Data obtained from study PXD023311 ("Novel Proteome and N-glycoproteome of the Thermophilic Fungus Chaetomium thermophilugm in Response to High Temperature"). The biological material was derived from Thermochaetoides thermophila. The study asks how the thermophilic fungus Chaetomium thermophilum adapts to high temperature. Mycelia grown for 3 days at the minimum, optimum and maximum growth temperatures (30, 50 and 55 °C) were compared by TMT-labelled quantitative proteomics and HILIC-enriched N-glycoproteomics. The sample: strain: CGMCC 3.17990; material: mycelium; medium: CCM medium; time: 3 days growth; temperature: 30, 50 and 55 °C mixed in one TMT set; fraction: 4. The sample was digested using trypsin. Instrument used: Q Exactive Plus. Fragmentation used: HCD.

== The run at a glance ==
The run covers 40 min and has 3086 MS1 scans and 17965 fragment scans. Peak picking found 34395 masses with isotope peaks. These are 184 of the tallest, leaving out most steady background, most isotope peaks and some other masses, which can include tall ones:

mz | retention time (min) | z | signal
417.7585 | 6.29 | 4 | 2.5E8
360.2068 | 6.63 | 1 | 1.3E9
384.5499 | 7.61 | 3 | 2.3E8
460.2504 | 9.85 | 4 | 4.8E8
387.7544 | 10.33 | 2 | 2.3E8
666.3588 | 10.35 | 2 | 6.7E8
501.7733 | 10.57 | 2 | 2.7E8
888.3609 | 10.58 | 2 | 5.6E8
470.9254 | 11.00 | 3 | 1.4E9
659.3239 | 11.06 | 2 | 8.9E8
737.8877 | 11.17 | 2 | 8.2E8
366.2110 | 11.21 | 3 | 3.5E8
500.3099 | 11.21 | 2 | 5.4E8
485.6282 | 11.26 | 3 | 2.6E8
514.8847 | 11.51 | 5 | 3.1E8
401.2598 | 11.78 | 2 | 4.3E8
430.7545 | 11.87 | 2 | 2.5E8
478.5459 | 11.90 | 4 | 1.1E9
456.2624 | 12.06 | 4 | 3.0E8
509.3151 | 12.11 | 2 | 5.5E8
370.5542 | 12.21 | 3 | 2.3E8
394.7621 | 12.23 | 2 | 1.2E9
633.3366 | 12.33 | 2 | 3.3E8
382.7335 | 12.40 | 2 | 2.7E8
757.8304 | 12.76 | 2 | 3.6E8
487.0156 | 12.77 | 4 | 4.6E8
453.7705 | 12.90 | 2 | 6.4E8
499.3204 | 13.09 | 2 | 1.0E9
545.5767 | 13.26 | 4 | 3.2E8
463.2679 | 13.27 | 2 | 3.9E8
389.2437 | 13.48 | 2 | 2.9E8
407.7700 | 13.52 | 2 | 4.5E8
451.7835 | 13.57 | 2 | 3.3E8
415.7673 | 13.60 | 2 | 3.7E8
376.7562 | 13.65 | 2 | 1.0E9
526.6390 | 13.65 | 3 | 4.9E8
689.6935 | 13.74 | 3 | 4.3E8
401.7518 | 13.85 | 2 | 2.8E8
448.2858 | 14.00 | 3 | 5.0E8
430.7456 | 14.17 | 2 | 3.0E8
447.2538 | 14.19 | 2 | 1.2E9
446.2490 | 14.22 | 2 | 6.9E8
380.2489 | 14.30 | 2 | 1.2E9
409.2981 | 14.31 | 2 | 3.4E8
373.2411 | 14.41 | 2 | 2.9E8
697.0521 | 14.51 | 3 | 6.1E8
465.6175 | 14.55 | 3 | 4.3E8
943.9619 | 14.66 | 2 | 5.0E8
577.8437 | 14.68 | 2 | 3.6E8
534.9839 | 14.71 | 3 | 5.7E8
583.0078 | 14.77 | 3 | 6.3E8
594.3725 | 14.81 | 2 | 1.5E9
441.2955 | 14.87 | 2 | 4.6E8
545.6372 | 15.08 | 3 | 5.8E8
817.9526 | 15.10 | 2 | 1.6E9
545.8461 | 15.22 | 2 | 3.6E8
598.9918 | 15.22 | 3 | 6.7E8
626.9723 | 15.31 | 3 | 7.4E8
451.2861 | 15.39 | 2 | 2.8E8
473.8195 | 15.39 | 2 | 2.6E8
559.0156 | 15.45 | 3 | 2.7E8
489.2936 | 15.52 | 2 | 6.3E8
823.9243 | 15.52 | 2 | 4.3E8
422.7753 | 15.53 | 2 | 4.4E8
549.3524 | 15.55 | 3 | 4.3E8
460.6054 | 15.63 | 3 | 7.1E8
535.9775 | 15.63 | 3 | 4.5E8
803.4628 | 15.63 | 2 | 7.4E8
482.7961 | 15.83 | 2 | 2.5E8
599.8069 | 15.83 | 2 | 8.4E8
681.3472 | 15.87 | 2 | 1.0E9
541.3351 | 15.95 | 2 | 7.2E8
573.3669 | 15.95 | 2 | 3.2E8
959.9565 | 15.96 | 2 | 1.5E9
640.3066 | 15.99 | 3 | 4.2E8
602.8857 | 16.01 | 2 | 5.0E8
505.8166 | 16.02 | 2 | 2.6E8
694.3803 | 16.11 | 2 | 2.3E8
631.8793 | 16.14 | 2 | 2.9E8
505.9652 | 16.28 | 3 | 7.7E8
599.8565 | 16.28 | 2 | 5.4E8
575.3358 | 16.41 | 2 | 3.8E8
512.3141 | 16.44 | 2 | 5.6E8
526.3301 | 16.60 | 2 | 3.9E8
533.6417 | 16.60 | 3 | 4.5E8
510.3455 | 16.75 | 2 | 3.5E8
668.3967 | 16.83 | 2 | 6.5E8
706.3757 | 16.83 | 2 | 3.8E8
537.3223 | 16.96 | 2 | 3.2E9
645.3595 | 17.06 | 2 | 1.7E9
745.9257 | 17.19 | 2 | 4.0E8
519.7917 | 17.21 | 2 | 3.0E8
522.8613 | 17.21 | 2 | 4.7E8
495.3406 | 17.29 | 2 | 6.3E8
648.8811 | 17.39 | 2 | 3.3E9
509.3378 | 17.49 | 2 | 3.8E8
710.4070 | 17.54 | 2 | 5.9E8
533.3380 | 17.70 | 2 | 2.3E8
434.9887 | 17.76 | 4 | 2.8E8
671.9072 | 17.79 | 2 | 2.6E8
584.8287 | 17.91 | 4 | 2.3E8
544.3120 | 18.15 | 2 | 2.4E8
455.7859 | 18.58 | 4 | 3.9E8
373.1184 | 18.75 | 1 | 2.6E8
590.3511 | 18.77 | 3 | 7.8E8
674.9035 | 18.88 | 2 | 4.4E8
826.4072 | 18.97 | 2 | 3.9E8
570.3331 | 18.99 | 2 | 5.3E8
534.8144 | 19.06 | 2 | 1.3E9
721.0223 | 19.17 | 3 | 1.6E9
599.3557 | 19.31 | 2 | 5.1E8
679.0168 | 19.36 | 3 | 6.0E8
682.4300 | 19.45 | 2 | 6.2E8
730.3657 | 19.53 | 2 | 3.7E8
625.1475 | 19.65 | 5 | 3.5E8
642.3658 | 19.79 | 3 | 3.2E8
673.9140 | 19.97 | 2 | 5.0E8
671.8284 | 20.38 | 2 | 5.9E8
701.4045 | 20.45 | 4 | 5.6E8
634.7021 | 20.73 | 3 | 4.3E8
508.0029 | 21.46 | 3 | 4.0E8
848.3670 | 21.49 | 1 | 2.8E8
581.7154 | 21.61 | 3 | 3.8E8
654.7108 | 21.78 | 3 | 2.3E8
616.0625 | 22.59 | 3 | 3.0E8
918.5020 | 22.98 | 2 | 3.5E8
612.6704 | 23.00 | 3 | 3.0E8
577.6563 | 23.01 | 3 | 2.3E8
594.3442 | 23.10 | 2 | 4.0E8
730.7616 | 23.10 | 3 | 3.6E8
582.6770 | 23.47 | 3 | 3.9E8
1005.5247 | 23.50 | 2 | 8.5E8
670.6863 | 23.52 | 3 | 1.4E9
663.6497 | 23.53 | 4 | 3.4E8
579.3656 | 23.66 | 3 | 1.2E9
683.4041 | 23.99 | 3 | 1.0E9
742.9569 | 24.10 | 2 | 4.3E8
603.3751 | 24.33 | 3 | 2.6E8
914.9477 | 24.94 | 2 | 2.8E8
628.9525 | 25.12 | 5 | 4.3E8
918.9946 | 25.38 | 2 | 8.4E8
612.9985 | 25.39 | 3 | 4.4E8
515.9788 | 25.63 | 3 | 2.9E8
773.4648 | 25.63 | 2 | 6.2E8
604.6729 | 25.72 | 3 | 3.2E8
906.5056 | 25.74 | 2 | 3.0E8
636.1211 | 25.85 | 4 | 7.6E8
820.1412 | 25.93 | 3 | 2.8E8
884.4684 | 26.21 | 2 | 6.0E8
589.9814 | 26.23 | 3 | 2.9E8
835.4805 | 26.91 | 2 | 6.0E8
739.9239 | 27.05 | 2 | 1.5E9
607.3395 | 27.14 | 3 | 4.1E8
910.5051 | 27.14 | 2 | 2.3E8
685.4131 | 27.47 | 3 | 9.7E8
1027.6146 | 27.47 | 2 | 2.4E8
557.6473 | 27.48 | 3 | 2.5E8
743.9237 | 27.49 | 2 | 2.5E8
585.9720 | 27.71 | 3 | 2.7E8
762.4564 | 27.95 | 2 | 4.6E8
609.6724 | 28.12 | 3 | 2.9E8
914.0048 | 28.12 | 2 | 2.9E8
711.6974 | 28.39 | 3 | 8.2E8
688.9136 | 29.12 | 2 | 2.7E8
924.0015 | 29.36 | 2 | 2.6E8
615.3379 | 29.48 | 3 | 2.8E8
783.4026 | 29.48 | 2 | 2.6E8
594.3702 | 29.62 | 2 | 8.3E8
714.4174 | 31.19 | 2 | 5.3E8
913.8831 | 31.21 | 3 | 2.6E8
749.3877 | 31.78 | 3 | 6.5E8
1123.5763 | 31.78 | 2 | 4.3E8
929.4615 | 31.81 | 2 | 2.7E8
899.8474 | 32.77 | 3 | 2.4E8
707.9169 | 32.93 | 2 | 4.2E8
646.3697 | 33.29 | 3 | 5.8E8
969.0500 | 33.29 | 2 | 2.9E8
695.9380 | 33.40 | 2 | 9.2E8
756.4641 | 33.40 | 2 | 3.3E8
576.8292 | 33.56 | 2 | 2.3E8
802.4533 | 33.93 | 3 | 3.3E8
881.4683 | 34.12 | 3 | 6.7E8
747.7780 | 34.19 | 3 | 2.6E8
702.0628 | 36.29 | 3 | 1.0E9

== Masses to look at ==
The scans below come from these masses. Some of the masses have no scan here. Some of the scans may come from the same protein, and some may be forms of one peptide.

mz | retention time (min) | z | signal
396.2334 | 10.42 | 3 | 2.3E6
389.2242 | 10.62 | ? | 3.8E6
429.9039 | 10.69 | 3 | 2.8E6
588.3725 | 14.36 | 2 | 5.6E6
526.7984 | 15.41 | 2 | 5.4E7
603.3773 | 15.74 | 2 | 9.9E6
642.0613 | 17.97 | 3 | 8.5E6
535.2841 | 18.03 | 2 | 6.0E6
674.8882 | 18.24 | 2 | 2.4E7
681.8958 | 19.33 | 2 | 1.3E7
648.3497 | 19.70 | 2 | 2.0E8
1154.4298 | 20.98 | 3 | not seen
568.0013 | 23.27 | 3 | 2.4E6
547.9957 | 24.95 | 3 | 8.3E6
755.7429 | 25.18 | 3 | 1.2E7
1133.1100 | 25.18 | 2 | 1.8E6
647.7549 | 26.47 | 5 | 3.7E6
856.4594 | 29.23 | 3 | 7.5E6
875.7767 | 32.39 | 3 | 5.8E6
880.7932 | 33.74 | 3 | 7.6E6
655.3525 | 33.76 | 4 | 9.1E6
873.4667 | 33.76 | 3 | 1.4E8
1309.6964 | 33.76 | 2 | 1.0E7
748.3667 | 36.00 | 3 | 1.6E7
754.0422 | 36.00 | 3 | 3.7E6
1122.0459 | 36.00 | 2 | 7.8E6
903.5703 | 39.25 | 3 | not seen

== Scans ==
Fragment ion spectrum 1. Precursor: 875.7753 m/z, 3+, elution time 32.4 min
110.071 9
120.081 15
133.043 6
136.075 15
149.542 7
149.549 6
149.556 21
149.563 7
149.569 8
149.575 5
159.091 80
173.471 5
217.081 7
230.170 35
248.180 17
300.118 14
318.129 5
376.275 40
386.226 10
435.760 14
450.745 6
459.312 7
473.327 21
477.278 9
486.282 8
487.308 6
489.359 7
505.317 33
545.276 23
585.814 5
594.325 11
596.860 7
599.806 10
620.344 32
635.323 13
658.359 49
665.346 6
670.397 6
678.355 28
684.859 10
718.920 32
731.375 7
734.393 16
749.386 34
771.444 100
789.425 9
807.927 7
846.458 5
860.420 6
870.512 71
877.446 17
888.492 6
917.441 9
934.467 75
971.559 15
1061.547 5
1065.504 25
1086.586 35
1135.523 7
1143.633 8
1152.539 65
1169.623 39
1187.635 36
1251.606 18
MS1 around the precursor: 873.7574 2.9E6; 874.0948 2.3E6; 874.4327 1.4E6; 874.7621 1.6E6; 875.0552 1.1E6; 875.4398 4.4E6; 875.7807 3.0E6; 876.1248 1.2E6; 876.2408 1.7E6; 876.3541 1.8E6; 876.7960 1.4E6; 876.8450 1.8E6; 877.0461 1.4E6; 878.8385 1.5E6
Candidate: [TMT6plex]-EADIIVTDTWVSMGQEDEK[TMT6plex] picked at isotope +1
Chance of being right: 99%
Annotation:
- 771.444: b5
- 159.091: imm. W
- 934.467: y6
- 870.512: b6
- 1152.539: y8
- 658.359: b4
- 376.275: y1
- 1169.623: b9-H2O
- 1187.635: b9
- 1086.586: b8
- 230.170: tag ion
- 749.386: y4
- 505.317: y2
- 620.344: y3
- 1065.504: y7
- 545.276: b3
- 1251.606: y9
- 877.446: y5
- 971.559: b7
- 300.118: int. TDT-H2O
- 917.441: y6-NH3
- 217.081: int. TD
- 731.375: y4-H2O
- 860.420: y5-NH3
- 487.308: y2-H2O
- 318.129: int. TDT

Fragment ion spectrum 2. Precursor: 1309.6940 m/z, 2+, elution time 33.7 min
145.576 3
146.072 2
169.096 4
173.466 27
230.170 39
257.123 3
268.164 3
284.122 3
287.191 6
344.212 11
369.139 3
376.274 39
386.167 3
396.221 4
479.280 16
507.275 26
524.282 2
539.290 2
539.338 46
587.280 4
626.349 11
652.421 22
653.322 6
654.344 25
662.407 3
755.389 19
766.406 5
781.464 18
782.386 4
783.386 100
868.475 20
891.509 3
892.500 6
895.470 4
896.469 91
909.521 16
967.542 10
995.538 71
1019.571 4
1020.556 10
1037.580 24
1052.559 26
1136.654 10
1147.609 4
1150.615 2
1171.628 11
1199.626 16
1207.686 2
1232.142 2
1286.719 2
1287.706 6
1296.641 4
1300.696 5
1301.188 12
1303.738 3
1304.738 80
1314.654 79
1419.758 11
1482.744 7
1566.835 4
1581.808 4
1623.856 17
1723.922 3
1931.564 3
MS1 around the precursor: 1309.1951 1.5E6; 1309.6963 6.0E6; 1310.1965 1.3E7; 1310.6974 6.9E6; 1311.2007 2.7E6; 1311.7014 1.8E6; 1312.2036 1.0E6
Candidate: [TMT6plex]-GGYFELVGFDPAVQQEIYK[TMT6plex]
Chance of being right: 99%
Annotation:
- 783.386: b5
- 896.469: b6
- 1304.738: y9
- 1314.654: b10
- 995.538: b7
- 539.338: y2
- 376.274: y1
- 230.170: tag ion
- 507.275: b3
- 1052.559: b8
- 654.344: b4
- 1037.580: y6
- 652.421: y3
- 868.475: a6
- 755.389: a5
- 781.464: y4
- 1623.856: y12
- 1199.626: b9
- 479.280: a3
- 909.521: y5
- 1301.188: precursor-NH3 2+
- 1419.758: y10
- 344.212: b2
- 1171.628: a9
- 626.349: a4
- 967.542: a7
- 1136.654: y7
- 1020.556: y6-NH3
- 1482.744: b12
- 287.191: b1
- 1287.706: y9-NH3
- 653.322: int. PAVQQE
- 892.500: y5-NH3
- 1300.696: precursor-H2O 2+
- 1019.571: y6-H2O
- 1581.808: b13
- 169.096: int. PA
- 396.221: int. PAVQ
- 1296.641: b10-H2O
- 1566.835: y11
- 284.122: int. DPA
- 891.509: y5-H2O
- 257.123: int. QQ
- 268.164: int. PAV
- 386.167: int. QQE
- 524.282: int. PAVQQ
- 1207.686: y8
- 1286.719: y9-H2O

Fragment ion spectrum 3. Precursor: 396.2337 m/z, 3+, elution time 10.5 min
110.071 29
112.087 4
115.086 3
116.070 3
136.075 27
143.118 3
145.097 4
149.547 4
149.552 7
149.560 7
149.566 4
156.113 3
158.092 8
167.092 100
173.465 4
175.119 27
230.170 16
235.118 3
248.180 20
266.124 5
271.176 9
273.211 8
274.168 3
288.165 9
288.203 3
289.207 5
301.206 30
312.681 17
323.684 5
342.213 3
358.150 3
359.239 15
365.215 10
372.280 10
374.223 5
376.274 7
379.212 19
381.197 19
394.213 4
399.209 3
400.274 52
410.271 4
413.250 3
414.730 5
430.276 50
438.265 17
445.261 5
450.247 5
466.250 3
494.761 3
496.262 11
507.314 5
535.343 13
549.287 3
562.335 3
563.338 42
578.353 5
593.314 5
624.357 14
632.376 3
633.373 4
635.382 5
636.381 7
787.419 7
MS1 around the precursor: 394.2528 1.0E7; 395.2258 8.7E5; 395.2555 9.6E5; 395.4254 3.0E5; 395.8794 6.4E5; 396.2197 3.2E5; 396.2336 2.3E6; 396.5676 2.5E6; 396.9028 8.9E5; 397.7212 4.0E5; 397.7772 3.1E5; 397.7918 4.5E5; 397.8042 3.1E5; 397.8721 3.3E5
Candidate: [TMT6plex]-AVYH[Carbamidomethyl]AALR
Chance of being right: 90%
Annotation:
- 400.274: b2
- 430.276: y4
- 563.338: b3
- 301.206: b1
- 110.071: imm. H
- 175.119: y1
- 136.075: imm. Y
- 379.212: b4 2+
- 312.681: y5 2+
- 230.170: tag ion
- 359.239: y3
- 624.357: y5
- 535.343: a3
- 372.280: a2
- 271.176: y2-NH3
- 158.092: y1-NH3
- 273.211: a1
- 787.419: y6
- 414.730: b5 2+
- 450.247: b6 2+
- 266.124: int. H[Carbamidomethyl]A
- 394.213: y6 2+
- 112.087: imm. R-NH3
- 288.203: y2
- 413.250: y4-NH3
- 358.150: int. YH[Carbamidomethyl]
- 342.213: y3-NH3

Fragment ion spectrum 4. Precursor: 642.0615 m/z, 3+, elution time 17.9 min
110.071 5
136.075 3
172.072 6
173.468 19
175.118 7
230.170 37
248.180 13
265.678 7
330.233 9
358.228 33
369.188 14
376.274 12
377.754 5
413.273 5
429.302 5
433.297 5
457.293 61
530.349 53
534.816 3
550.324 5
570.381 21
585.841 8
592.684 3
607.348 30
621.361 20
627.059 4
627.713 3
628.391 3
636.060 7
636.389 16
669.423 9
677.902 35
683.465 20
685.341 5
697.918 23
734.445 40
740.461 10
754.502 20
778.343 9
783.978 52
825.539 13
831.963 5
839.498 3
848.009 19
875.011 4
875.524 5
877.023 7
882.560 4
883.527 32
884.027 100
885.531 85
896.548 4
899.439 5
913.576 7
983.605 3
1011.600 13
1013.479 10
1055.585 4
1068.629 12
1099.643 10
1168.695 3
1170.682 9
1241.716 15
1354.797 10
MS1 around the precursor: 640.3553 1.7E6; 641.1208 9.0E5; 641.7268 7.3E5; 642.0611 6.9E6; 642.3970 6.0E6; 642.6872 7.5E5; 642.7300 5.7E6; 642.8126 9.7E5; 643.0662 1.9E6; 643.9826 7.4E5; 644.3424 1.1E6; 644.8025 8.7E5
Candidate: [TMT6plex]-QVILAAGEGVARPGK[TMT6plex]
Chance of being right: 99%
Annotation:
- 457.293: b2
- 530.349: y3
- 783.978: y14 2+
- 734.445: y13 2+
- 230.170: tag ion
- 677.902: y12 2+
- 358.228: b1
- 697.918: b12 2+
- 570.381: b3
- 683.465: b4
- 754.502: b5
- 621.361: y11 2+
- 636.389: precursor-NH3 3+
- 1241.716: y11
- 1011.600: b8
- 825.539: b6
- 376.274: y1
- 1068.629: b9
- 1354.797: y12
- 740.461: y5-NH3
- 1099.643: y9
- 1170.682: y10
- 669.423: y4-NH3
- 330.233: a1
- 585.841: y10 2+
- 636.060: precursor-H2O 3+
- 265.678: y3 2+
- 913.576: y7
- 429.302: a2
- 433.297: y2
- 550.324: y9 2+
- 882.560: b7
- 896.548: y7-NH3
- 983.605: a8

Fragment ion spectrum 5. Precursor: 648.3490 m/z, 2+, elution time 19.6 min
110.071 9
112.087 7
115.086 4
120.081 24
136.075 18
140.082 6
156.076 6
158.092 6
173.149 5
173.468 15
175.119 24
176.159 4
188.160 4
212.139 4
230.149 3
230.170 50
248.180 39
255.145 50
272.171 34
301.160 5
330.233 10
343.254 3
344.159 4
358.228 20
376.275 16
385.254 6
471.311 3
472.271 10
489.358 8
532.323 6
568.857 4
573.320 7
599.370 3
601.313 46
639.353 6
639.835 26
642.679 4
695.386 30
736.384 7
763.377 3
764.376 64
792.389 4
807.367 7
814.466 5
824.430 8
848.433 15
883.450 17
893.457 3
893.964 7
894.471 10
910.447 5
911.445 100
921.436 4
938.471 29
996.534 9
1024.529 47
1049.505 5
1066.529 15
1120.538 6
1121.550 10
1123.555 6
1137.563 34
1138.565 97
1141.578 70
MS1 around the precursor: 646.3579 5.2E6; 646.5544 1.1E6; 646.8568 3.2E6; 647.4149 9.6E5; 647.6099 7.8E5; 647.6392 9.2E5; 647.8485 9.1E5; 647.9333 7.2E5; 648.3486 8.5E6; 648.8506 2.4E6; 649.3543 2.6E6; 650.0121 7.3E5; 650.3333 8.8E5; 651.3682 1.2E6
Candidate: [TMT6plex]-QNEYFIPR
Chance of being right: 99%
Annotation:
- 911.445: b5
- 764.376: b4
- 255.145: y2-NH3
- 230.170: tag ion
- 1024.529: b6
- 601.313: b3
- 272.171: y2
- 695.386: y5
- 938.471: y7
- 639.835: precursor-NH3 2+
- 120.081: imm. F
- 175.119: y1
- 358.228: b1
- 136.075: imm. Y
- 883.450: a5
- 330.233: a1
- 472.271: b2
- 996.534: a6
- 824.430: y6
- 573.320: a3
- 736.384: a4
- 112.087: imm. R-NH3
- 158.092: y1-NH3
- 532.323: y4
- 385.254: y3
- 921.436: y7-NH3

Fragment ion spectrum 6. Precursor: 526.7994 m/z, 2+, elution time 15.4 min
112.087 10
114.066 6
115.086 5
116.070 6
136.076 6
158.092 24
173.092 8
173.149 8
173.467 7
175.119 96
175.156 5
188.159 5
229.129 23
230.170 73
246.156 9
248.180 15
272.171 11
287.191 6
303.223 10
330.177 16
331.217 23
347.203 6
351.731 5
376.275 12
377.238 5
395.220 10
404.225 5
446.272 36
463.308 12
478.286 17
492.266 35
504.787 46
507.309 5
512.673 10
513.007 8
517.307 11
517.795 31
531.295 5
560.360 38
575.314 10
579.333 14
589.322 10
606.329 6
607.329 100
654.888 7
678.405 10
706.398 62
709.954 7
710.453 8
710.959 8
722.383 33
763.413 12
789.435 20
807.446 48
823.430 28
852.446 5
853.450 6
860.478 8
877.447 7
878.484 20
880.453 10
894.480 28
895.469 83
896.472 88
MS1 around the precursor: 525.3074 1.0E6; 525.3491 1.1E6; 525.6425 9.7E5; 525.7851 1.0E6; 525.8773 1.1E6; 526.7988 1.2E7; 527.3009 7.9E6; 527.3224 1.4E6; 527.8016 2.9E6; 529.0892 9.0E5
Candidate: [TMT6plex]-TFEVTAR
Chance of being right: 99%
Annotation:
- 607.329: b3
- 175.119: y1
- 230.170: tag ion
- 706.398: b4
- 807.446: b5
- 446.272: y4
- 722.383: y6
- 517.795: precursor-H2O 2+
- 158.092: y1-NH3
- 229.129: y2-NH3
- 331.217: b1
- 878.484: b6
- 789.435: b5-H2O
- 478.286: b2
- 330.177: y3-NH3
- 579.333: a3
- 589.322: b3-H2O
- 575.314: y5
- 678.405: a4
- 112.087: imm. R-NH3
- 303.223: a1
- 246.156: y2
- 860.478: b6-H2O
- 173.092: int. TA
- 347.203: y3

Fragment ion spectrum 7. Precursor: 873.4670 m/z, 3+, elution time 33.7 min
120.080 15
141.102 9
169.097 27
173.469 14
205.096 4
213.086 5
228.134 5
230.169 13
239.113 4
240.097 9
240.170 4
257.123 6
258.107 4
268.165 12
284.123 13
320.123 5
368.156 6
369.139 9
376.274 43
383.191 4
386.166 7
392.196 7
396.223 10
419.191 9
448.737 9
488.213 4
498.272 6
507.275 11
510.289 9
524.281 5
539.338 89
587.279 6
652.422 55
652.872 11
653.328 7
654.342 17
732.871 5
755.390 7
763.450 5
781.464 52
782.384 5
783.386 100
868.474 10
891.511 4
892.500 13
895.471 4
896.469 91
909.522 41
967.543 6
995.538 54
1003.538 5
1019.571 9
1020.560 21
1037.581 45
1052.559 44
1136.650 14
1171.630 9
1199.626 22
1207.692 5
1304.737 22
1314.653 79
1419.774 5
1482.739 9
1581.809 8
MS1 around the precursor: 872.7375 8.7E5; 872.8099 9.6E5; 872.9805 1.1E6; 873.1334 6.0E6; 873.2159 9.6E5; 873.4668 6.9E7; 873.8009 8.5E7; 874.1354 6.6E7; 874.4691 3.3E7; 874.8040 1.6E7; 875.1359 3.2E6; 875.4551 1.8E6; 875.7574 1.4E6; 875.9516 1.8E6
Same neutral mass as scan 2, in a different charge state and at about the same time. Recurring here: that scan's y3, y4, y5, y6, y7, y8, y9 and y10.
Candidate: [TMT6plex]-GGYFELVGFDPAVQQEIYK[TMT6plex]
Chance of being right: 99%
Annotation:
- 783.386: b5
- 896.469: b6
- 539.338: y2
- 1314.653: b10
- 652.422: y3
- 995.538: b7
- 781.464: y4
- 1037.581: y6
- 1052.559: b8
- 376.274: y1
- 909.522: y5
- 169.097: int. PA
- 1199.626: b9
- 1304.737: y9
- 1020.560: y6-NH3
- 654.342: b4
- 120.080: imm. F
- 1136.650: y7
- 892.500: y5-NH3
- 284.123: int. DPA
- 230.169: tag ion
- 268.165: int. PAV
- 652.872: y9 2+
- 507.275: b3
- 868.474: a6
- 396.223: int. PAVQ
- 1019.571: y6-H2O
- 240.097: int. QE-H2O
- 510.289: y6-H2O 2+
- 419.191: int. VGFD
- 1482.739: b12
- 1171.630: a9
- 141.102: int. PA-CO
- 1581.809: b13
- 386.166: int. QQE
- 755.390: a5
- 653.328: int. PAVQQE
- 967.543: a7
- 257.123: int. QQ
- 368.156: int. QQE-H2O
- 320.123: int. GFD
- 524.281: int. PAVQQ
- 228.134: int. VQ
- 763.450: y4-H2O
- 1207.692: y8
- 1419.774: y10
- 213.086: int. DP
- 258.107: int. QE
- 383.191: int. DPAV
- 205.096: int. GF
- 891.511: y5-H2O

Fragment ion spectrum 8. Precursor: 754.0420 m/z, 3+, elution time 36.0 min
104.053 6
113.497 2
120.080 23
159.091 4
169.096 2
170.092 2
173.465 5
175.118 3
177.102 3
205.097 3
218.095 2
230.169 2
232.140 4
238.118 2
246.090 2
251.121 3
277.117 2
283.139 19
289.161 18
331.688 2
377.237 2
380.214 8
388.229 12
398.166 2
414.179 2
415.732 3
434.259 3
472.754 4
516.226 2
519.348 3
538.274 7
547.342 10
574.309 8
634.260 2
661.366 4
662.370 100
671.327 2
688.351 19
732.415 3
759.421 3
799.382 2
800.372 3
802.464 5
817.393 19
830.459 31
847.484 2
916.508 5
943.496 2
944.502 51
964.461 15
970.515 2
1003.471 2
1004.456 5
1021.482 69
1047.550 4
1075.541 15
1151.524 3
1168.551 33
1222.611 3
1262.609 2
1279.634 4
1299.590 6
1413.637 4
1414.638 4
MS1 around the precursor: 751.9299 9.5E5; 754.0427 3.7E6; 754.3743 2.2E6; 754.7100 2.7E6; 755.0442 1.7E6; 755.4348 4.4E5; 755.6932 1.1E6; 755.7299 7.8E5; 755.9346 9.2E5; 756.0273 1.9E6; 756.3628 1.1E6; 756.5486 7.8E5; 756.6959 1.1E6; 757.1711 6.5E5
Candidate: [TMT6plex]-FGIDPANM[Oxidation]FGFENWVGGR picked at isotope +1
Chance of being right: 90%
Annotation:
- 662.370: b4
- 1021.482: y9
- 944.502: b7
- 1168.551: y10
- 830.459: b6
- 120.080: imm. F
- 283.139: int. PAN
- 817.393: y7
- 688.351: y6
- 289.161: y3
- 964.461: y8
- 388.229: y4
- 547.342: b3
- 574.309: y5
- 104.053: imm. M
- 802.464: a6
- 916.508: a7
- 1004.456: y9-NH3
- 232.140: y2
- 159.091: imm. W
- 177.102: int. FG-CO
- 759.421: b5
- 519.348: a3
- 175.118: y1
- 434.259: b2
- 1151.524: y10-NH3
- 205.097: int. FG
- 800.372: y7-NH3
- 230.169: tag ion
- 377.237: b1
- 799.382: y7-H2O
- 1003.471: y9-H2O
- 671.327: y6-NH3
- 398.166: int. DPAN
- 169.096: int. PA
- 634.260: int. PANM[Oxidation]FG
- 277.117: int. FE

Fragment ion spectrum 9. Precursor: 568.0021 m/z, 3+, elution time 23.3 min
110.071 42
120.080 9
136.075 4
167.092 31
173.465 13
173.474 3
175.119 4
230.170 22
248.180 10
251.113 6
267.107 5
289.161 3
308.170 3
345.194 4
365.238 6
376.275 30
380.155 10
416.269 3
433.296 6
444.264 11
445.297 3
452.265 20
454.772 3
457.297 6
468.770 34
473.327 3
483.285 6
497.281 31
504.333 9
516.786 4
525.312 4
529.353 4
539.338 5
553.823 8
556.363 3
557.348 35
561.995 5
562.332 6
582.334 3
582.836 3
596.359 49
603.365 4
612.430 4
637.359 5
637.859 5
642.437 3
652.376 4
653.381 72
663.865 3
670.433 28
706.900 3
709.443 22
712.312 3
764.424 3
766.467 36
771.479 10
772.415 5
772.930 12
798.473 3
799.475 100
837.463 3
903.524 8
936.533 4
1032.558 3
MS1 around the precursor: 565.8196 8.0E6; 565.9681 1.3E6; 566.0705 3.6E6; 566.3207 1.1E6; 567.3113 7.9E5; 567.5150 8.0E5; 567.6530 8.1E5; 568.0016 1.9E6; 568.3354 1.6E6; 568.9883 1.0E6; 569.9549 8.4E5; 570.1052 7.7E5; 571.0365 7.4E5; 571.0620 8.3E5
Candidate: none found

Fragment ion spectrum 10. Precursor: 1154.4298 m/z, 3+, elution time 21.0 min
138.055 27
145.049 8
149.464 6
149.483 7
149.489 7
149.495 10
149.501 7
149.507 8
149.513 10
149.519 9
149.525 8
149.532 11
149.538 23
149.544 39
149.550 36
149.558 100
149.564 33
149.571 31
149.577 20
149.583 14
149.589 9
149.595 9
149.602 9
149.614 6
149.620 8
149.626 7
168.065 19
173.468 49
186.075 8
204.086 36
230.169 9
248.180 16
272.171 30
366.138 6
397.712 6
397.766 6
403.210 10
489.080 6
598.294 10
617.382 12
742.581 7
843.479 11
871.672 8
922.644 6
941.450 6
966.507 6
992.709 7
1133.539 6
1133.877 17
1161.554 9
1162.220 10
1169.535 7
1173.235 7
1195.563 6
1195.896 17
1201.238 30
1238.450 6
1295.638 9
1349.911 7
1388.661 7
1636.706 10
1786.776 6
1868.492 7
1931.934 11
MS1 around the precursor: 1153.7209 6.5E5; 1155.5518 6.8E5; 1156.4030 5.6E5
Candidate: no peptide assigned

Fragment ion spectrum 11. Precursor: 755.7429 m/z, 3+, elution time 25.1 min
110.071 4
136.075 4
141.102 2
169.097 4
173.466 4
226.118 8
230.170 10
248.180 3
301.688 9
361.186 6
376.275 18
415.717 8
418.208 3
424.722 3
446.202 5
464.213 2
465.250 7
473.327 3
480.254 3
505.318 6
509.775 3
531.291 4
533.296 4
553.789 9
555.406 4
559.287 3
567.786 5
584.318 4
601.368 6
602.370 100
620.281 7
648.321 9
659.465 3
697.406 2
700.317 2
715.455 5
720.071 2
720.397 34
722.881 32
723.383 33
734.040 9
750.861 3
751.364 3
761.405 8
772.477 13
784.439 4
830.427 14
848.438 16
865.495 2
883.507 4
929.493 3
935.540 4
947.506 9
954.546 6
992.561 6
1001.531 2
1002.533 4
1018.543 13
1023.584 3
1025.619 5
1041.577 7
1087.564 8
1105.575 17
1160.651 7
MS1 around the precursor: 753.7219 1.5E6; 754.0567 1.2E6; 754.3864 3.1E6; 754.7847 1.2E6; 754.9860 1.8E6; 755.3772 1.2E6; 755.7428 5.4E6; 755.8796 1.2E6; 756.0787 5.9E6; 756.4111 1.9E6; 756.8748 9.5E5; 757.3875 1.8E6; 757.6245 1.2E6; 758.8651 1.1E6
Candidate: [TMT6plex]-M[Oxidation]GVDISVASPAGYGIPEK[TMT6plex]
Chance of being right: 99%
Annotation:
- 602.370: y3
- 376.275: y1
- 1105.575: b9
- 848.438: b6
- 830.427: b6-H2O
- 1018.543: b8
- 772.477: y5
- 230.170: tag ion
- 947.506: b7
- 648.321: b4
- 301.688: y3 2+
- 226.118: int. PAG
- 1087.564: b9-H2O
- 761.405: b5
- 1160.651: y9
- 1041.577: b9-CH4SO
- 954.546: b8-CH4SO
- 992.561: y7
- 505.318: y2
- 715.455: y4
- 446.202: int. PAGYG
- 533.296: b3
- 935.540: y6
- 784.439: b6-CH4SO
- 136.075: imm. Y
- 169.097: int. PA
- 883.507: b7-CH4SO
- 929.493: b7-H2O
- 559.287: int. PAGYGI
- 141.102: int. PA-CO
- 697.406: b5-CH4SO

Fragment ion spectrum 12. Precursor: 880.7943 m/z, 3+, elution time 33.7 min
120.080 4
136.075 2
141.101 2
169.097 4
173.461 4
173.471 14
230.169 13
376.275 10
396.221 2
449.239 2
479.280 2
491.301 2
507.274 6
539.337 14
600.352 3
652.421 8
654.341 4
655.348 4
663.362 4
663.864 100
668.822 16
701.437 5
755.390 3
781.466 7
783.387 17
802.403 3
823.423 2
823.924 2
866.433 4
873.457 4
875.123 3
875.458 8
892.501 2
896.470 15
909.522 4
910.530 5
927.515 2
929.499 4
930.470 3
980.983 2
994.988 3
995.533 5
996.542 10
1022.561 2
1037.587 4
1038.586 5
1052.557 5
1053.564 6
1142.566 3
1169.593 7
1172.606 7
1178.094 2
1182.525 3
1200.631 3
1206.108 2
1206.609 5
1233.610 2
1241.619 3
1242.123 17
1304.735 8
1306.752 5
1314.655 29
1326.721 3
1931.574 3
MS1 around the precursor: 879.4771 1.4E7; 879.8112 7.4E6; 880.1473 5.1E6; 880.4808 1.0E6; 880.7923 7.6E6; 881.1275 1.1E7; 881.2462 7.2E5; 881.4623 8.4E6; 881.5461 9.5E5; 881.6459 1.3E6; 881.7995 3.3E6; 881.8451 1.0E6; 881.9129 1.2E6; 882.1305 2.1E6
Candidate: unidentified

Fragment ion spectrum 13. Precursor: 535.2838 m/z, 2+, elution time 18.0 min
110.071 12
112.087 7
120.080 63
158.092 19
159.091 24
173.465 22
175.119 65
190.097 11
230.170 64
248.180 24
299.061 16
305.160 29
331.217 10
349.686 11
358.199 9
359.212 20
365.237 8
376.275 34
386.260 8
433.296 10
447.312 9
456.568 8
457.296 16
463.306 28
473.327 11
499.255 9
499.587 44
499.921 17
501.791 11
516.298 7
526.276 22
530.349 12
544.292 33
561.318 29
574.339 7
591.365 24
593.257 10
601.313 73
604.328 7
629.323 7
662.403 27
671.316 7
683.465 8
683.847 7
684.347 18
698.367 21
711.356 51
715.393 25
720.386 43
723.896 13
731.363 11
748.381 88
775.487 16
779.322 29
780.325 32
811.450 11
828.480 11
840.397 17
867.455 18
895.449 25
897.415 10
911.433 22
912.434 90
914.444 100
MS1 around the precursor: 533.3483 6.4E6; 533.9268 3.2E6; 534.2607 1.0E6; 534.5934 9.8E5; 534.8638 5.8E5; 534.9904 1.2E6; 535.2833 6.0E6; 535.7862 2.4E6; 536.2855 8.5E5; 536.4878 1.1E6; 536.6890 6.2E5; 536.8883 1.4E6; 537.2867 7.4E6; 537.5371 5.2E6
Candidate: [TMT6plex]-EGQGFFR
Chance of being right: 95%
Annotation:
- 748.381: b5
- 601.313: b4
- 175.119: y1
- 230.170: tag ion
- 120.080: imm. F
- 711.356: y6
- 720.386: a5
- 544.292: b3
- 305.160: y2-NH3
- 895.449: b6
- 526.276: y4
- 359.212: b1
- 158.092: y1-NH3
- 867.455: a6
- 331.217: a1
- 112.087: imm. R-NH3
- 516.298: a3

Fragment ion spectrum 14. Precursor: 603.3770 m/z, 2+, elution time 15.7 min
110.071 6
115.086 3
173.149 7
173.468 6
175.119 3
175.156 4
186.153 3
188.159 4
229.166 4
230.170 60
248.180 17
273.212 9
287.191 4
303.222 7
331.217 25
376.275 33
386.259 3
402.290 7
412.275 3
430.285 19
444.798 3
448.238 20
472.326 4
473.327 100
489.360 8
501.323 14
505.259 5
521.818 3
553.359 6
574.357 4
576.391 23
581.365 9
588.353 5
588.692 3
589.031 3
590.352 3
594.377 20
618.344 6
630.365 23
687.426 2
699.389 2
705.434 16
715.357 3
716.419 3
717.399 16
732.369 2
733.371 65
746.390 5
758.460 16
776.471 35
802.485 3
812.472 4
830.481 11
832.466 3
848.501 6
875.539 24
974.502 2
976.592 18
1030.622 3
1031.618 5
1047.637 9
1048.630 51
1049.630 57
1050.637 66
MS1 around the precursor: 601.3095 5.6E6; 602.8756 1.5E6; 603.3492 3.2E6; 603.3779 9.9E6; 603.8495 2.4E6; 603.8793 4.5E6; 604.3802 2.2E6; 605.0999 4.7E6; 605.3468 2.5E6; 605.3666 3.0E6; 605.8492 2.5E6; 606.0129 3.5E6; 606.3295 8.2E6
Candidate: [TMT6plex]-TVAESLK[TMT6plex]
Chance of being right: 50%
Alternative assignments: [TMT6plex]-TVAESIK[TMT6plex] (50%)
Mass alone cannot separate the I and L versions.
Annotation (first sequence):
- 473.327: a3
- 230.170: tag ion
- 776.471: y5
- 376.275: y1
- 331.217: b1
- 875.539: y6
- 630.365: b4
- 576.391: y3
- 594.377: precursor-H2O 2+
- 430.285: b2
- 758.460: y5-H2O
- 717.399: b5
- 705.434: y4
- 501.323: b3
- 830.481: b6
- 489.360: y2
- 303.222: a1
- 402.290: a2
- 812.472: b6-H2O
- 412.275: b2-H2O
- 802.485: a6
- 687.426: y4-H2O
- 699.389: b5-H2O

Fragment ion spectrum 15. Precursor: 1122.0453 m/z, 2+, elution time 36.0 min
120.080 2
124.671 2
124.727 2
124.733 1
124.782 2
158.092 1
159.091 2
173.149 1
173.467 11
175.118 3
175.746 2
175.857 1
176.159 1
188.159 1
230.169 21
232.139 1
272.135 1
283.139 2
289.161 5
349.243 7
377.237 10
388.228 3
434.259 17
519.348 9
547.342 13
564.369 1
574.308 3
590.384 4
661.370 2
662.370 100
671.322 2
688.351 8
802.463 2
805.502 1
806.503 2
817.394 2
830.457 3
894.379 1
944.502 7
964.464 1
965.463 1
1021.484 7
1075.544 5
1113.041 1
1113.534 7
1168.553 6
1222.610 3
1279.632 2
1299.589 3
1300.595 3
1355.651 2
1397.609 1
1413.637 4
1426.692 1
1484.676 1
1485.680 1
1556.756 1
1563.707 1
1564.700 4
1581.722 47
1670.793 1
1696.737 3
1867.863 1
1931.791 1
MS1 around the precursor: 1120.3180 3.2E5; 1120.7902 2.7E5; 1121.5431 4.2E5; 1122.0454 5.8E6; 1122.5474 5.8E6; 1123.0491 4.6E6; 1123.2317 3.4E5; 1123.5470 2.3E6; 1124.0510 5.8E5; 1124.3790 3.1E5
Candidate: [TMT6plex]-FGIDPANMFGFENWVGGR
Chance of being right: 99%
Annotation:
- 662.370: b4
- 1581.722: y14
- 230.169: tag ion
- 434.259: b2
- 547.342: b3
- 377.237: b1
- 519.348: a3
- 688.351: y6
- 1021.484: y9
- 349.243: a1
- 944.502: b7
- 1113.534: precursor-NH3 2+
- 1168.553: y10
- 1075.544: b8
- 289.161: y3
- 1564.700: y14-NH3
- 1413.637: y12
- 830.457: b6
- 1300.595: y11 iso1
- 175.118: y1
- 574.308: y5
- 1299.589: y11
- 1222.610: b9
- 1696.737: y15
- 388.228: y4
- 159.091: imm. W
- 802.463: a6
- 671.322: y6-NH3
- 1279.632: b10
- 120.080: imm. F
- 817.394: y7
- 283.139: int. PAN
- 1563.707: y14-H2O
- 158.092: y1-NH3
- 965.463: y8 iso1
- 1426.692: b11
- 1113.041: precursor-H2O 2+
- 964.464: y8
- 1485.680: y13 iso1
- 272.135: y3-NH3
- 1484.676: y13
- 232.139: y2

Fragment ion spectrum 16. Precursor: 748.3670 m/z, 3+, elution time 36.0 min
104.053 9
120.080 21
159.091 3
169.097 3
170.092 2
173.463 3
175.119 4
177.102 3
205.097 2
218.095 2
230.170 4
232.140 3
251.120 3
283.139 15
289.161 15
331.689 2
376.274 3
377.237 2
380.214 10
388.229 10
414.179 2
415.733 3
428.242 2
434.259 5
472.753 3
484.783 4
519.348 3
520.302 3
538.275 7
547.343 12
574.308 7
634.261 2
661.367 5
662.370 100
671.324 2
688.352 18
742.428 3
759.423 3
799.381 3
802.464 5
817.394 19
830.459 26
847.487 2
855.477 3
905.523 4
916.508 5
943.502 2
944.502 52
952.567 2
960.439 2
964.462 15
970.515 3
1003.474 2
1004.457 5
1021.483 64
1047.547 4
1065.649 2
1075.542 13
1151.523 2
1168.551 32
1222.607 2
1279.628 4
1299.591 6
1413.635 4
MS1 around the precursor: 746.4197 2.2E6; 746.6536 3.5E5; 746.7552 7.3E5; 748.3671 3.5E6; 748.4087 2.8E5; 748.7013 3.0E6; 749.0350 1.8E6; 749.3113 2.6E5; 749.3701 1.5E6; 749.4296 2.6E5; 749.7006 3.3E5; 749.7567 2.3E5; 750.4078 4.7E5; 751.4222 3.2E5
Same neutral mass as scan 15, in a different charge state and at about the same time. Shared peaks include that scan's y5, y6, y7, y8, y9, y10, y11 and y12.
Candidate: [TMT6plex]-FGIDPANMFGFENWVGGR
Chance of being right: 99%
Annotation:
- 662.370: b4
- 1021.483: y9
- 944.502: b7
- 1168.551: y10
- 830.459: b6
- 120.080: imm. F
- 817.394: y7
- 688.352: y6
- 283.139: int. PAN
- 289.161: y3
- 964.462: y8
- 1075.542: b8
- 547.343: b3
- 388.229: y4
- 104.053: imm. M
- 574.308: y5
- 1299.591: y11
- 802.464: a6
- 916.508: a7
- 434.259: b2
- 1004.457: y9-NH3
- 175.119: y1
- 230.170: tag ion
- 1047.547: a8
- 1279.628: b10
- 1413.635: y12
- 759.423: b5
- 159.091: imm. W
- 799.381: y7-H2O
- 232.140: y2
- 519.348: a3
- 177.102: int. FG-CO
- 169.097: int. PA
- 377.237: b1
- 1151.523: y10-NH3
- 205.097: int. FG
- 671.324: y6-NH3
- 1222.607: b9
- 1003.474: y9-H2O
- 414.179: int. PANM

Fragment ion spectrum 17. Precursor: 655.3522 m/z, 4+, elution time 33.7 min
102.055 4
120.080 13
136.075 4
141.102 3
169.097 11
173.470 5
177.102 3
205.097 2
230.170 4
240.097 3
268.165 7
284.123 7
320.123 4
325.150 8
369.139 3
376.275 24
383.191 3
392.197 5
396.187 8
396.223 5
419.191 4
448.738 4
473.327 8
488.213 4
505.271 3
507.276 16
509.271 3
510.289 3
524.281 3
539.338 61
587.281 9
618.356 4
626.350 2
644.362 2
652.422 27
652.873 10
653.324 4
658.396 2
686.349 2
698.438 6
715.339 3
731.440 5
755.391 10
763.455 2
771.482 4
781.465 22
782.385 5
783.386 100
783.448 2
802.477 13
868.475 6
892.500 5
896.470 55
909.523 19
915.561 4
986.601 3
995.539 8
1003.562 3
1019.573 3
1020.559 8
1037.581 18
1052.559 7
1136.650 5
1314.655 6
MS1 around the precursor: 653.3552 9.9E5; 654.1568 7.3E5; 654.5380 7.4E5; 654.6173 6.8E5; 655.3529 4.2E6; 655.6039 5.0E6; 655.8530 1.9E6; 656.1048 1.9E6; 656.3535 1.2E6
The same neutral mass as scan 7, in a different charge state and at about the same time. Shared peaks include scan 7's y1, y2, y3, y4, y5, y6, y7 and y9 2+.
Candidate: [TMT6plex]-GGYFELVGFDPAVQQEIYK[TMT6plex]
Chance of being right: 99%
Annotation:
- 783.386: b5
- 539.338: y2
- 896.470: b6
- 652.422: y3
- 376.275: y1
- 781.465: y4
- 909.523: y5
- 1037.581: y6
- 507.276: b3
- 120.080: imm. F
- 169.097: int. PA
- 652.873: y9 2+
- 755.391: a5
- 1020.559: y6-NH3
- 995.539: b7
- 268.165: int. PAV
- 1052.559: b8
- 284.123: int. DPA
- 868.475: a6
- 1314.655: b10
- 1136.650: y7
- 396.223: int. PAVQ
- 892.500: y5-NH3
- 419.191: int. VGFD
- 136.075: imm. Y
- 230.170: tag ion
- 653.324: int. PAVQQE
- 102.055: imm. E
- 320.123: int. GFD
- 141.102: int. PA-CO
- 1019.573: y6-H2O
- 510.289: y6-H2O 2+
- 177.102: int. GF-CO
- 383.191: int. DPAV
- 524.281: int. PAVQQ
- 205.097: int. GF
- 763.455: y4-H2O
- 644.362: y9-NH3 2+

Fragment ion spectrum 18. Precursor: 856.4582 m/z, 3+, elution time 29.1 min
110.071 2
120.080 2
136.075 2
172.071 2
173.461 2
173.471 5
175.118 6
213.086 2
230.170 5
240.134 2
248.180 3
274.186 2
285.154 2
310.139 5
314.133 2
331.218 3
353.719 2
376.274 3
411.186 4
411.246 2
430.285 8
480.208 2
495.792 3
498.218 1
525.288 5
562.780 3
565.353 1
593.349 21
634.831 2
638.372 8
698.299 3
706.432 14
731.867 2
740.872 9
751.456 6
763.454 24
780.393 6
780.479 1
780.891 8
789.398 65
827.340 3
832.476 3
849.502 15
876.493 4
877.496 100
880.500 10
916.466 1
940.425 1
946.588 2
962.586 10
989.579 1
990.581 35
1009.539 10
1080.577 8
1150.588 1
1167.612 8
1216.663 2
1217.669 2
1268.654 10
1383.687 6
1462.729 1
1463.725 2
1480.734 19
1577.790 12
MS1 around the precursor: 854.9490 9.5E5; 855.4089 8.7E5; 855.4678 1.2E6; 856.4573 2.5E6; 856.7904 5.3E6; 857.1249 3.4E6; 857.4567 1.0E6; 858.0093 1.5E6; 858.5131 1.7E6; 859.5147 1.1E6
Candidate: [TMT6plex]-TVYLGNIPPDTSAEEILNHVR
Chance of being right: 99%
Annotation:
- 877.496: b6
- 789.398: y14 2+
- 990.581: b7
- 763.454: b5
- 593.349: b3
- 1480.734: y13
- 849.502: a6
- 706.432: b4
- 1577.790: y14
- 962.586: a7
- 880.500: y7
- 1009.539: y8
- 1268.654: y11
- 740.872: y13 2+
- 430.285: b2
- 638.372: y5
- 1167.612: y10
- 1080.577: y9
- 780.891: y14-NH3 2+
- 751.456: y6
- 1383.687: y12
- 780.393: y14-H2O 2+
- 175.118: y1
- 310.139: int. PPD
- 230.170: tag ion
- 525.288: y4
- 411.186: int. PPDT
- 331.218: b1
- 213.086: int. PD
- 110.071: imm. H
- 411.246: y3
- 172.071: int. GN
- 314.133: int. PDT
- 731.867: y13-H2O 2+
- 274.186: y2
- 136.075: imm. Y
- 634.831: y11 2+
- 1463.725: y13-H2O iso1
- 285.154: int. LGN
- 1462.729: y13-H2O
- 1150.588: y10-NH3
- 565.353: a3
- 498.218: int. PPDTS

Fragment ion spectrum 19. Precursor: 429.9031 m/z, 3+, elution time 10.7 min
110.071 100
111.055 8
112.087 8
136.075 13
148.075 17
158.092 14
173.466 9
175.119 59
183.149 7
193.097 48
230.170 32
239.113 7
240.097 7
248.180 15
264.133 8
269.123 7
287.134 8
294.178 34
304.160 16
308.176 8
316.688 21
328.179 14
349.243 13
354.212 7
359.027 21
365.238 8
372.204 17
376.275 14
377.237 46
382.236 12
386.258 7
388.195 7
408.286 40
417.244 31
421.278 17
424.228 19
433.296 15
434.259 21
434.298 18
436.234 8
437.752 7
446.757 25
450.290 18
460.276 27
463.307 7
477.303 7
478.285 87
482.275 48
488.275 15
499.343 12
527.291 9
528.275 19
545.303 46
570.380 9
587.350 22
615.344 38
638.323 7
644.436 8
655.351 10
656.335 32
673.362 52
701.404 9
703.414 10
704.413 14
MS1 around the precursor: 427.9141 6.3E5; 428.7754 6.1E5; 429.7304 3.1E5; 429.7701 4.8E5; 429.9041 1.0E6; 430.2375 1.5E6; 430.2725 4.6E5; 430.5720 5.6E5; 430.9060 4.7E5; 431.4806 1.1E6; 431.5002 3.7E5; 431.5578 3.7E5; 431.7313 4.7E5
Candidate: [TMT6plex]-FTHQQLER
Chance of being right: 99%
Annotation:
- 110.071: imm. H
- 478.285: b2
- 175.119: y1
- 673.362: y5
- 545.303: y4
- 377.237: b1
- 615.344: b3
- 230.170: tag ion
- 656.335: y5-NH3
- 417.244: y3
- 460.276: b2-H2O
- 587.350: a3
- 424.228: precursor-NH3 3+
- 528.275: y4-NH3
- 450.290: a2
- 372.204: b4 2+
- 304.160: y2
- 158.092: y1-NH3
- 328.179: y5-H2O 2+
- 349.243: a1
- 655.351: y5-H2O
- 527.291: y4-H2O
- 112.087: imm. R-NH3
- 308.176: b3 2+
- 287.134: y2-NH3
- 436.234: b5 2+
- 239.113: int. TH

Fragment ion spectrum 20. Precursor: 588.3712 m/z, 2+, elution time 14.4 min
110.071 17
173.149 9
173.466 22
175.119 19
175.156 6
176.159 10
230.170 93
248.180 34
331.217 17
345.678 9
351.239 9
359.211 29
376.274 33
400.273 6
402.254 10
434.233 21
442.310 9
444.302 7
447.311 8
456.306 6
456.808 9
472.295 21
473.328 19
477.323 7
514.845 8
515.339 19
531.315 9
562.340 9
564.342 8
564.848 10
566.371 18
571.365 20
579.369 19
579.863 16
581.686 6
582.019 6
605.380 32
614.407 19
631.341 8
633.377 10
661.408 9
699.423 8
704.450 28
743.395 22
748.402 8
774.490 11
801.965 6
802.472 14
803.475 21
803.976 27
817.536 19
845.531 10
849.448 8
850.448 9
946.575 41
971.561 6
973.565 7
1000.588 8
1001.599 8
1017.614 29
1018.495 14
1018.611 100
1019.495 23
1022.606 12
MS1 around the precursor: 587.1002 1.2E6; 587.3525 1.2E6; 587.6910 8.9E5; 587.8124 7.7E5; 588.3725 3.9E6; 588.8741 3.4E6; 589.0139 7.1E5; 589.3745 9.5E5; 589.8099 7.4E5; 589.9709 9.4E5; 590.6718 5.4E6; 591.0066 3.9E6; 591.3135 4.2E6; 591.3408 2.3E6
Candidate: [TMT6plex]-EIVGATK[TMT6plex]
Chance of being right: 98%
Annotation:
- 230.170: tag ion
- 376.274: y1
- 605.380: y4
- 359.211: b1
- 704.450: y5
- 472.295: b2
- 571.365: b3
- 579.369: precursor-H2O 2+
- 817.536: y6
- 331.217: a1
- 579.863: precursor-NH3 2+
- 699.423: b5
- 477.323: y2
- 444.302: a2

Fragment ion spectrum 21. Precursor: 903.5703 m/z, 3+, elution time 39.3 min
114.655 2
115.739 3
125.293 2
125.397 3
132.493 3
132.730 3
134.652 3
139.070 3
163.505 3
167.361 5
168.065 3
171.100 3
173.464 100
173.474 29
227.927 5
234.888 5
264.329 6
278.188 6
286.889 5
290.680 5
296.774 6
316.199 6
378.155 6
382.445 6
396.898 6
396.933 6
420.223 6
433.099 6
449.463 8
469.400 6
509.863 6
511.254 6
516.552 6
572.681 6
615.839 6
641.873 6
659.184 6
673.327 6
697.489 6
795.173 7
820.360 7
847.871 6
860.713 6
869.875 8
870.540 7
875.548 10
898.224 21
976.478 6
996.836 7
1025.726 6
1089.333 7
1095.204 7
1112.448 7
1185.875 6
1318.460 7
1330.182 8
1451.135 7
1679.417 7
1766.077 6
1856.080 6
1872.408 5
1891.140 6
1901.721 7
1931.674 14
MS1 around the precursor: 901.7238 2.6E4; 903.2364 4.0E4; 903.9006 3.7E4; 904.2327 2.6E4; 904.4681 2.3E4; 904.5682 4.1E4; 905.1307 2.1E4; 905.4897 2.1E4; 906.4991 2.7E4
Candidate: no reliable match

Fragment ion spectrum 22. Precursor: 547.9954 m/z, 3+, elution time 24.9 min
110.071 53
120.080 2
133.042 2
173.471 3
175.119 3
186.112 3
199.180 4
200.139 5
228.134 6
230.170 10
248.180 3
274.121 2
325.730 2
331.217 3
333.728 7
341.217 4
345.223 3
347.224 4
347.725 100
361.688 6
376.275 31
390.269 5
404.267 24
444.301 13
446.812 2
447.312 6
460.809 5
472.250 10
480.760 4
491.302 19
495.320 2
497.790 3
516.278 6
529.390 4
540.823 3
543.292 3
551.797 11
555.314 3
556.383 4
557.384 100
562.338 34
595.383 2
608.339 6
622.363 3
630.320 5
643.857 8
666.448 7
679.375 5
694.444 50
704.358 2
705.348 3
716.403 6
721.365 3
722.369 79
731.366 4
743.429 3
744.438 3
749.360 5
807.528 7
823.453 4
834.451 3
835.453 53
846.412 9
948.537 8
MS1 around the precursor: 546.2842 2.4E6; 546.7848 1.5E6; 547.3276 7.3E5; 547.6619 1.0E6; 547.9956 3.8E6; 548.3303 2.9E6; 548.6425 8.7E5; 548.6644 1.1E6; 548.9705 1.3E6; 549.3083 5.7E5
Candidate: [TMT6plex]-TLLHIIC[Carbamidomethyl]ADK[TMT6plex]
Chance of being right: 99%
Annotation:
- 557.384: b3
- 347.725: b4 2+
- 722.369: y4
- 835.453: y5
- 110.071: imm. H
- 694.444: b4
- 562.338: y3
- 376.275: y1
- 404.267: b5 2+
- 491.302: y2
- 444.301: b2
- 230.170: tag ion
- 948.537: y6
- 666.448: a4
- 807.528: b5
- 361.688: y4 2+
- 460.809: b6 2+
- 529.390: a3
- 540.823: b7 2+
- 705.348: y4-NH3
- 331.217: b1
- 274.121: int. IC[Carbamidomethyl]
- 704.358: y4-H2O
- 133.042: imm. C(cam)

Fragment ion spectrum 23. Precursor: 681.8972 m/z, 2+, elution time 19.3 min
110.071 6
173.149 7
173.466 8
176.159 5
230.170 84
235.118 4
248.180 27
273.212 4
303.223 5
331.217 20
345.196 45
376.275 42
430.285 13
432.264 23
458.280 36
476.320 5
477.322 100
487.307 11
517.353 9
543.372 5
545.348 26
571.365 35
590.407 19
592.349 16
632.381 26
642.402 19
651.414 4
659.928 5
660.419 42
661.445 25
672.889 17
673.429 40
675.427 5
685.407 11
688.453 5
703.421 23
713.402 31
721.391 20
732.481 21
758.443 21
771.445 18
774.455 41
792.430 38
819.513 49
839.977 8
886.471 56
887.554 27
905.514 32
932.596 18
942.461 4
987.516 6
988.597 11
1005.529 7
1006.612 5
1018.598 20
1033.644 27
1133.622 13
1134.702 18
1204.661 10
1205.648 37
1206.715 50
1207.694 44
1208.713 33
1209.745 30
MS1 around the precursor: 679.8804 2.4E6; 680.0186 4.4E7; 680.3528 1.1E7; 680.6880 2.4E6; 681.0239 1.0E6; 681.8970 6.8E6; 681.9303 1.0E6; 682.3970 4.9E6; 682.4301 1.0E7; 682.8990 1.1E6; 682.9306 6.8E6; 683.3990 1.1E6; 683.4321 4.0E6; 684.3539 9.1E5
Candidate: [TMT6plex]-DILAEDTK[TMT6plex]
Chance of being right: 99%
Annotation:
- 477.322: y2
- 230.170: tag ion
- 886.471: b6
- 345.196: b1
- 376.275: y1
- 792.430: y5
- 458.280: b2
- 571.365: b3
- 905.514: y6
- 721.391: y4
- 1018.598: y7
- 642.402: b4
- 771.445: b5
- 672.889: precursor-H2O 2+
- 592.349: y3
- 430.285: a2
- 987.516: b7
- 543.372: a3
Another precursor seems to contribute: [TMT6plex]-TTLSAAITK[TMT6plex] (2+, m/z 682.43): b2 432.264, b3 545.348, y3 590.407, b4 632.381, y4 661.445, b5 703.421, y5 732.481, b6 774.455, y6 819.513, y7 932.596, y8 1033.644

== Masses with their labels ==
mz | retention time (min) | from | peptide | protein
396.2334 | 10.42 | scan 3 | [TMT6plex]-AVYH[Carbamidomethyl]AALR | Glucose-6-phosphate isomerase (G0S6P5)
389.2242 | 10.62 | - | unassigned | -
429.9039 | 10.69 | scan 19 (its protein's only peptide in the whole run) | [TMT6plex]-FTHQQLER | Putative GTPase activating protein (G0S2H6) (rests on one peptide)
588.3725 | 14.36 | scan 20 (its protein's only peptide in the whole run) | [TMT6plex]-EIVGATK[TMT6plex] | sphinganine-1-phosphate aldolase (G0RZW7) (rests on one peptide)
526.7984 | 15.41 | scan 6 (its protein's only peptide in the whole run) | [TMT6plex]-TFEVTAR | L-ornithine N(5)-monooxygenase [NAD(P)H] (G0S8B7) (rests on one peptide)
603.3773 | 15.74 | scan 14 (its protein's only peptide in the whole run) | [TMT6plex]-TVAESLK[TMT6plex] (I or L uncertain) | Enhancer of mRNA-decapping protein 3 (G0S6L8) (rests on one peptide)
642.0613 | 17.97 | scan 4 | [TMT6plex]-QVILAAGEGVARPGK[TMT6plex] | Ornithine carbamoyltransferase, mitochondrial (G0S045)
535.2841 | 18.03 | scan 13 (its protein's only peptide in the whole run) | [TMT6plex]-EGQGFFR | Putative N-terminal asparagine protein (G0SGJ7) (rests on one peptide)
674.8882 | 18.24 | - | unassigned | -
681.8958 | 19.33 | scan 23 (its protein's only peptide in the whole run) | [TMT6plex]-DILAEDTK[TMT6plex] | Protein farnesyltransferase/geranylgeranyltransferase type-1 subunit alpha (G0SG91) (rests on one peptide)
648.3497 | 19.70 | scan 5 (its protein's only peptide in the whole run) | [TMT6plex]-QNEYFIPR | Uncharacterized protein (G0S0Y7) (rests on one peptide)
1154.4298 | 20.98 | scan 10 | unassigned | -
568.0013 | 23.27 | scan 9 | unassigned | -
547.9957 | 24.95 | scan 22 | [TMT6plex]-TLLHIIC[Carbamidomethyl]ADK[TMT6plex] | Glutamate pyruvate transaminase (G0S8Z8)
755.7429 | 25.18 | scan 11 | [TMT6plex]-M[Oxidation]GVDISVASPAGYGIPEK[TMT6plex] | Ornithine carbamoyltransferase, mitochondrial (G0S045)
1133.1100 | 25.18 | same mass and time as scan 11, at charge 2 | [TMT6plex]-M[Oxidation]GVDISVASPAGYGIPEK[TMT6plex] | Ornithine carbamoyltransferase, mitochondrial (G0S045)
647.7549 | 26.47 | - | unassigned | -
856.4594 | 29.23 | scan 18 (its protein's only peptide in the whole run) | [TMT6plex]-TVYLGNIPPDTSAEEILNHVR | RNA recognition motif-containing protein (G0SHG5) (rests on one peptide)
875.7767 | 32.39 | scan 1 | [TMT6plex]-EADIIVTDTWVSMGQEDEK[TMT6plex] picked at isotope +1 | Ornithine carbamoyltransferase, mitochondrial (G0S045)
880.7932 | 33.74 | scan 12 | unassigned | -
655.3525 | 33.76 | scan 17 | [TMT6plex]-GGYFELVGFDPAVQQEIYK[TMT6plex] | Glutamate pyruvate transaminase (G0S8Z8)
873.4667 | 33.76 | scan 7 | [TMT6plex]-GGYFELVGFDPAVQQEIYK[TMT6plex] | Glutamate pyruvate transaminase (G0S8Z8)
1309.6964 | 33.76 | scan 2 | [TMT6plex]-GGYFELVGFDPAVQQEIYK[TMT6plex] | Glutamate pyruvate transaminase (G0S8Z8)
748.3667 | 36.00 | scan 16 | [TMT6plex]-FGIDPANMFGFENWVGGR | Glucose-6-phosphate isomerase (G0S6P5)
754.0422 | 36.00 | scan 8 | [TMT6plex]-FGIDPANM[Oxidation]FGFENWVGGR picked at isotope +1 | Glucose-6-phosphate isomerase (G0S6P5)
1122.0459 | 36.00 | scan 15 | [TMT6plex]-FGIDPANMFGFENWVGGR | Glucose-6-phosphate isomerase (G0S6P5)
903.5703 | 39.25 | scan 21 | unassigned | -

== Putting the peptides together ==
- Scans 1, 4 and 11: 3 peptides of Ornithine carbamoyltransferase, mitochondrial (CTHT_0008700, G0S045, Chaetomium thermophilum). These scans cover residues 219-236, 239-253 and 266-284 of its 361 residues.
- Scans 2, 7, 17 and 22: 2 peptides of Glutamate pyruvate transaminase (CTHT_0044020, G0S8Z8, Chaetomium thermophilum). These scans cover residues 161-170 and 318-336 of its 488 residues.
- Scans 3, 8, 15 and 16: 2 peptides of Glucose-6-phosphate isomerase (CTHT_0035120, G0S6P5, Chaetomium thermophilum). These scans cover residues 105-112 and 267-284 of its 562 residues.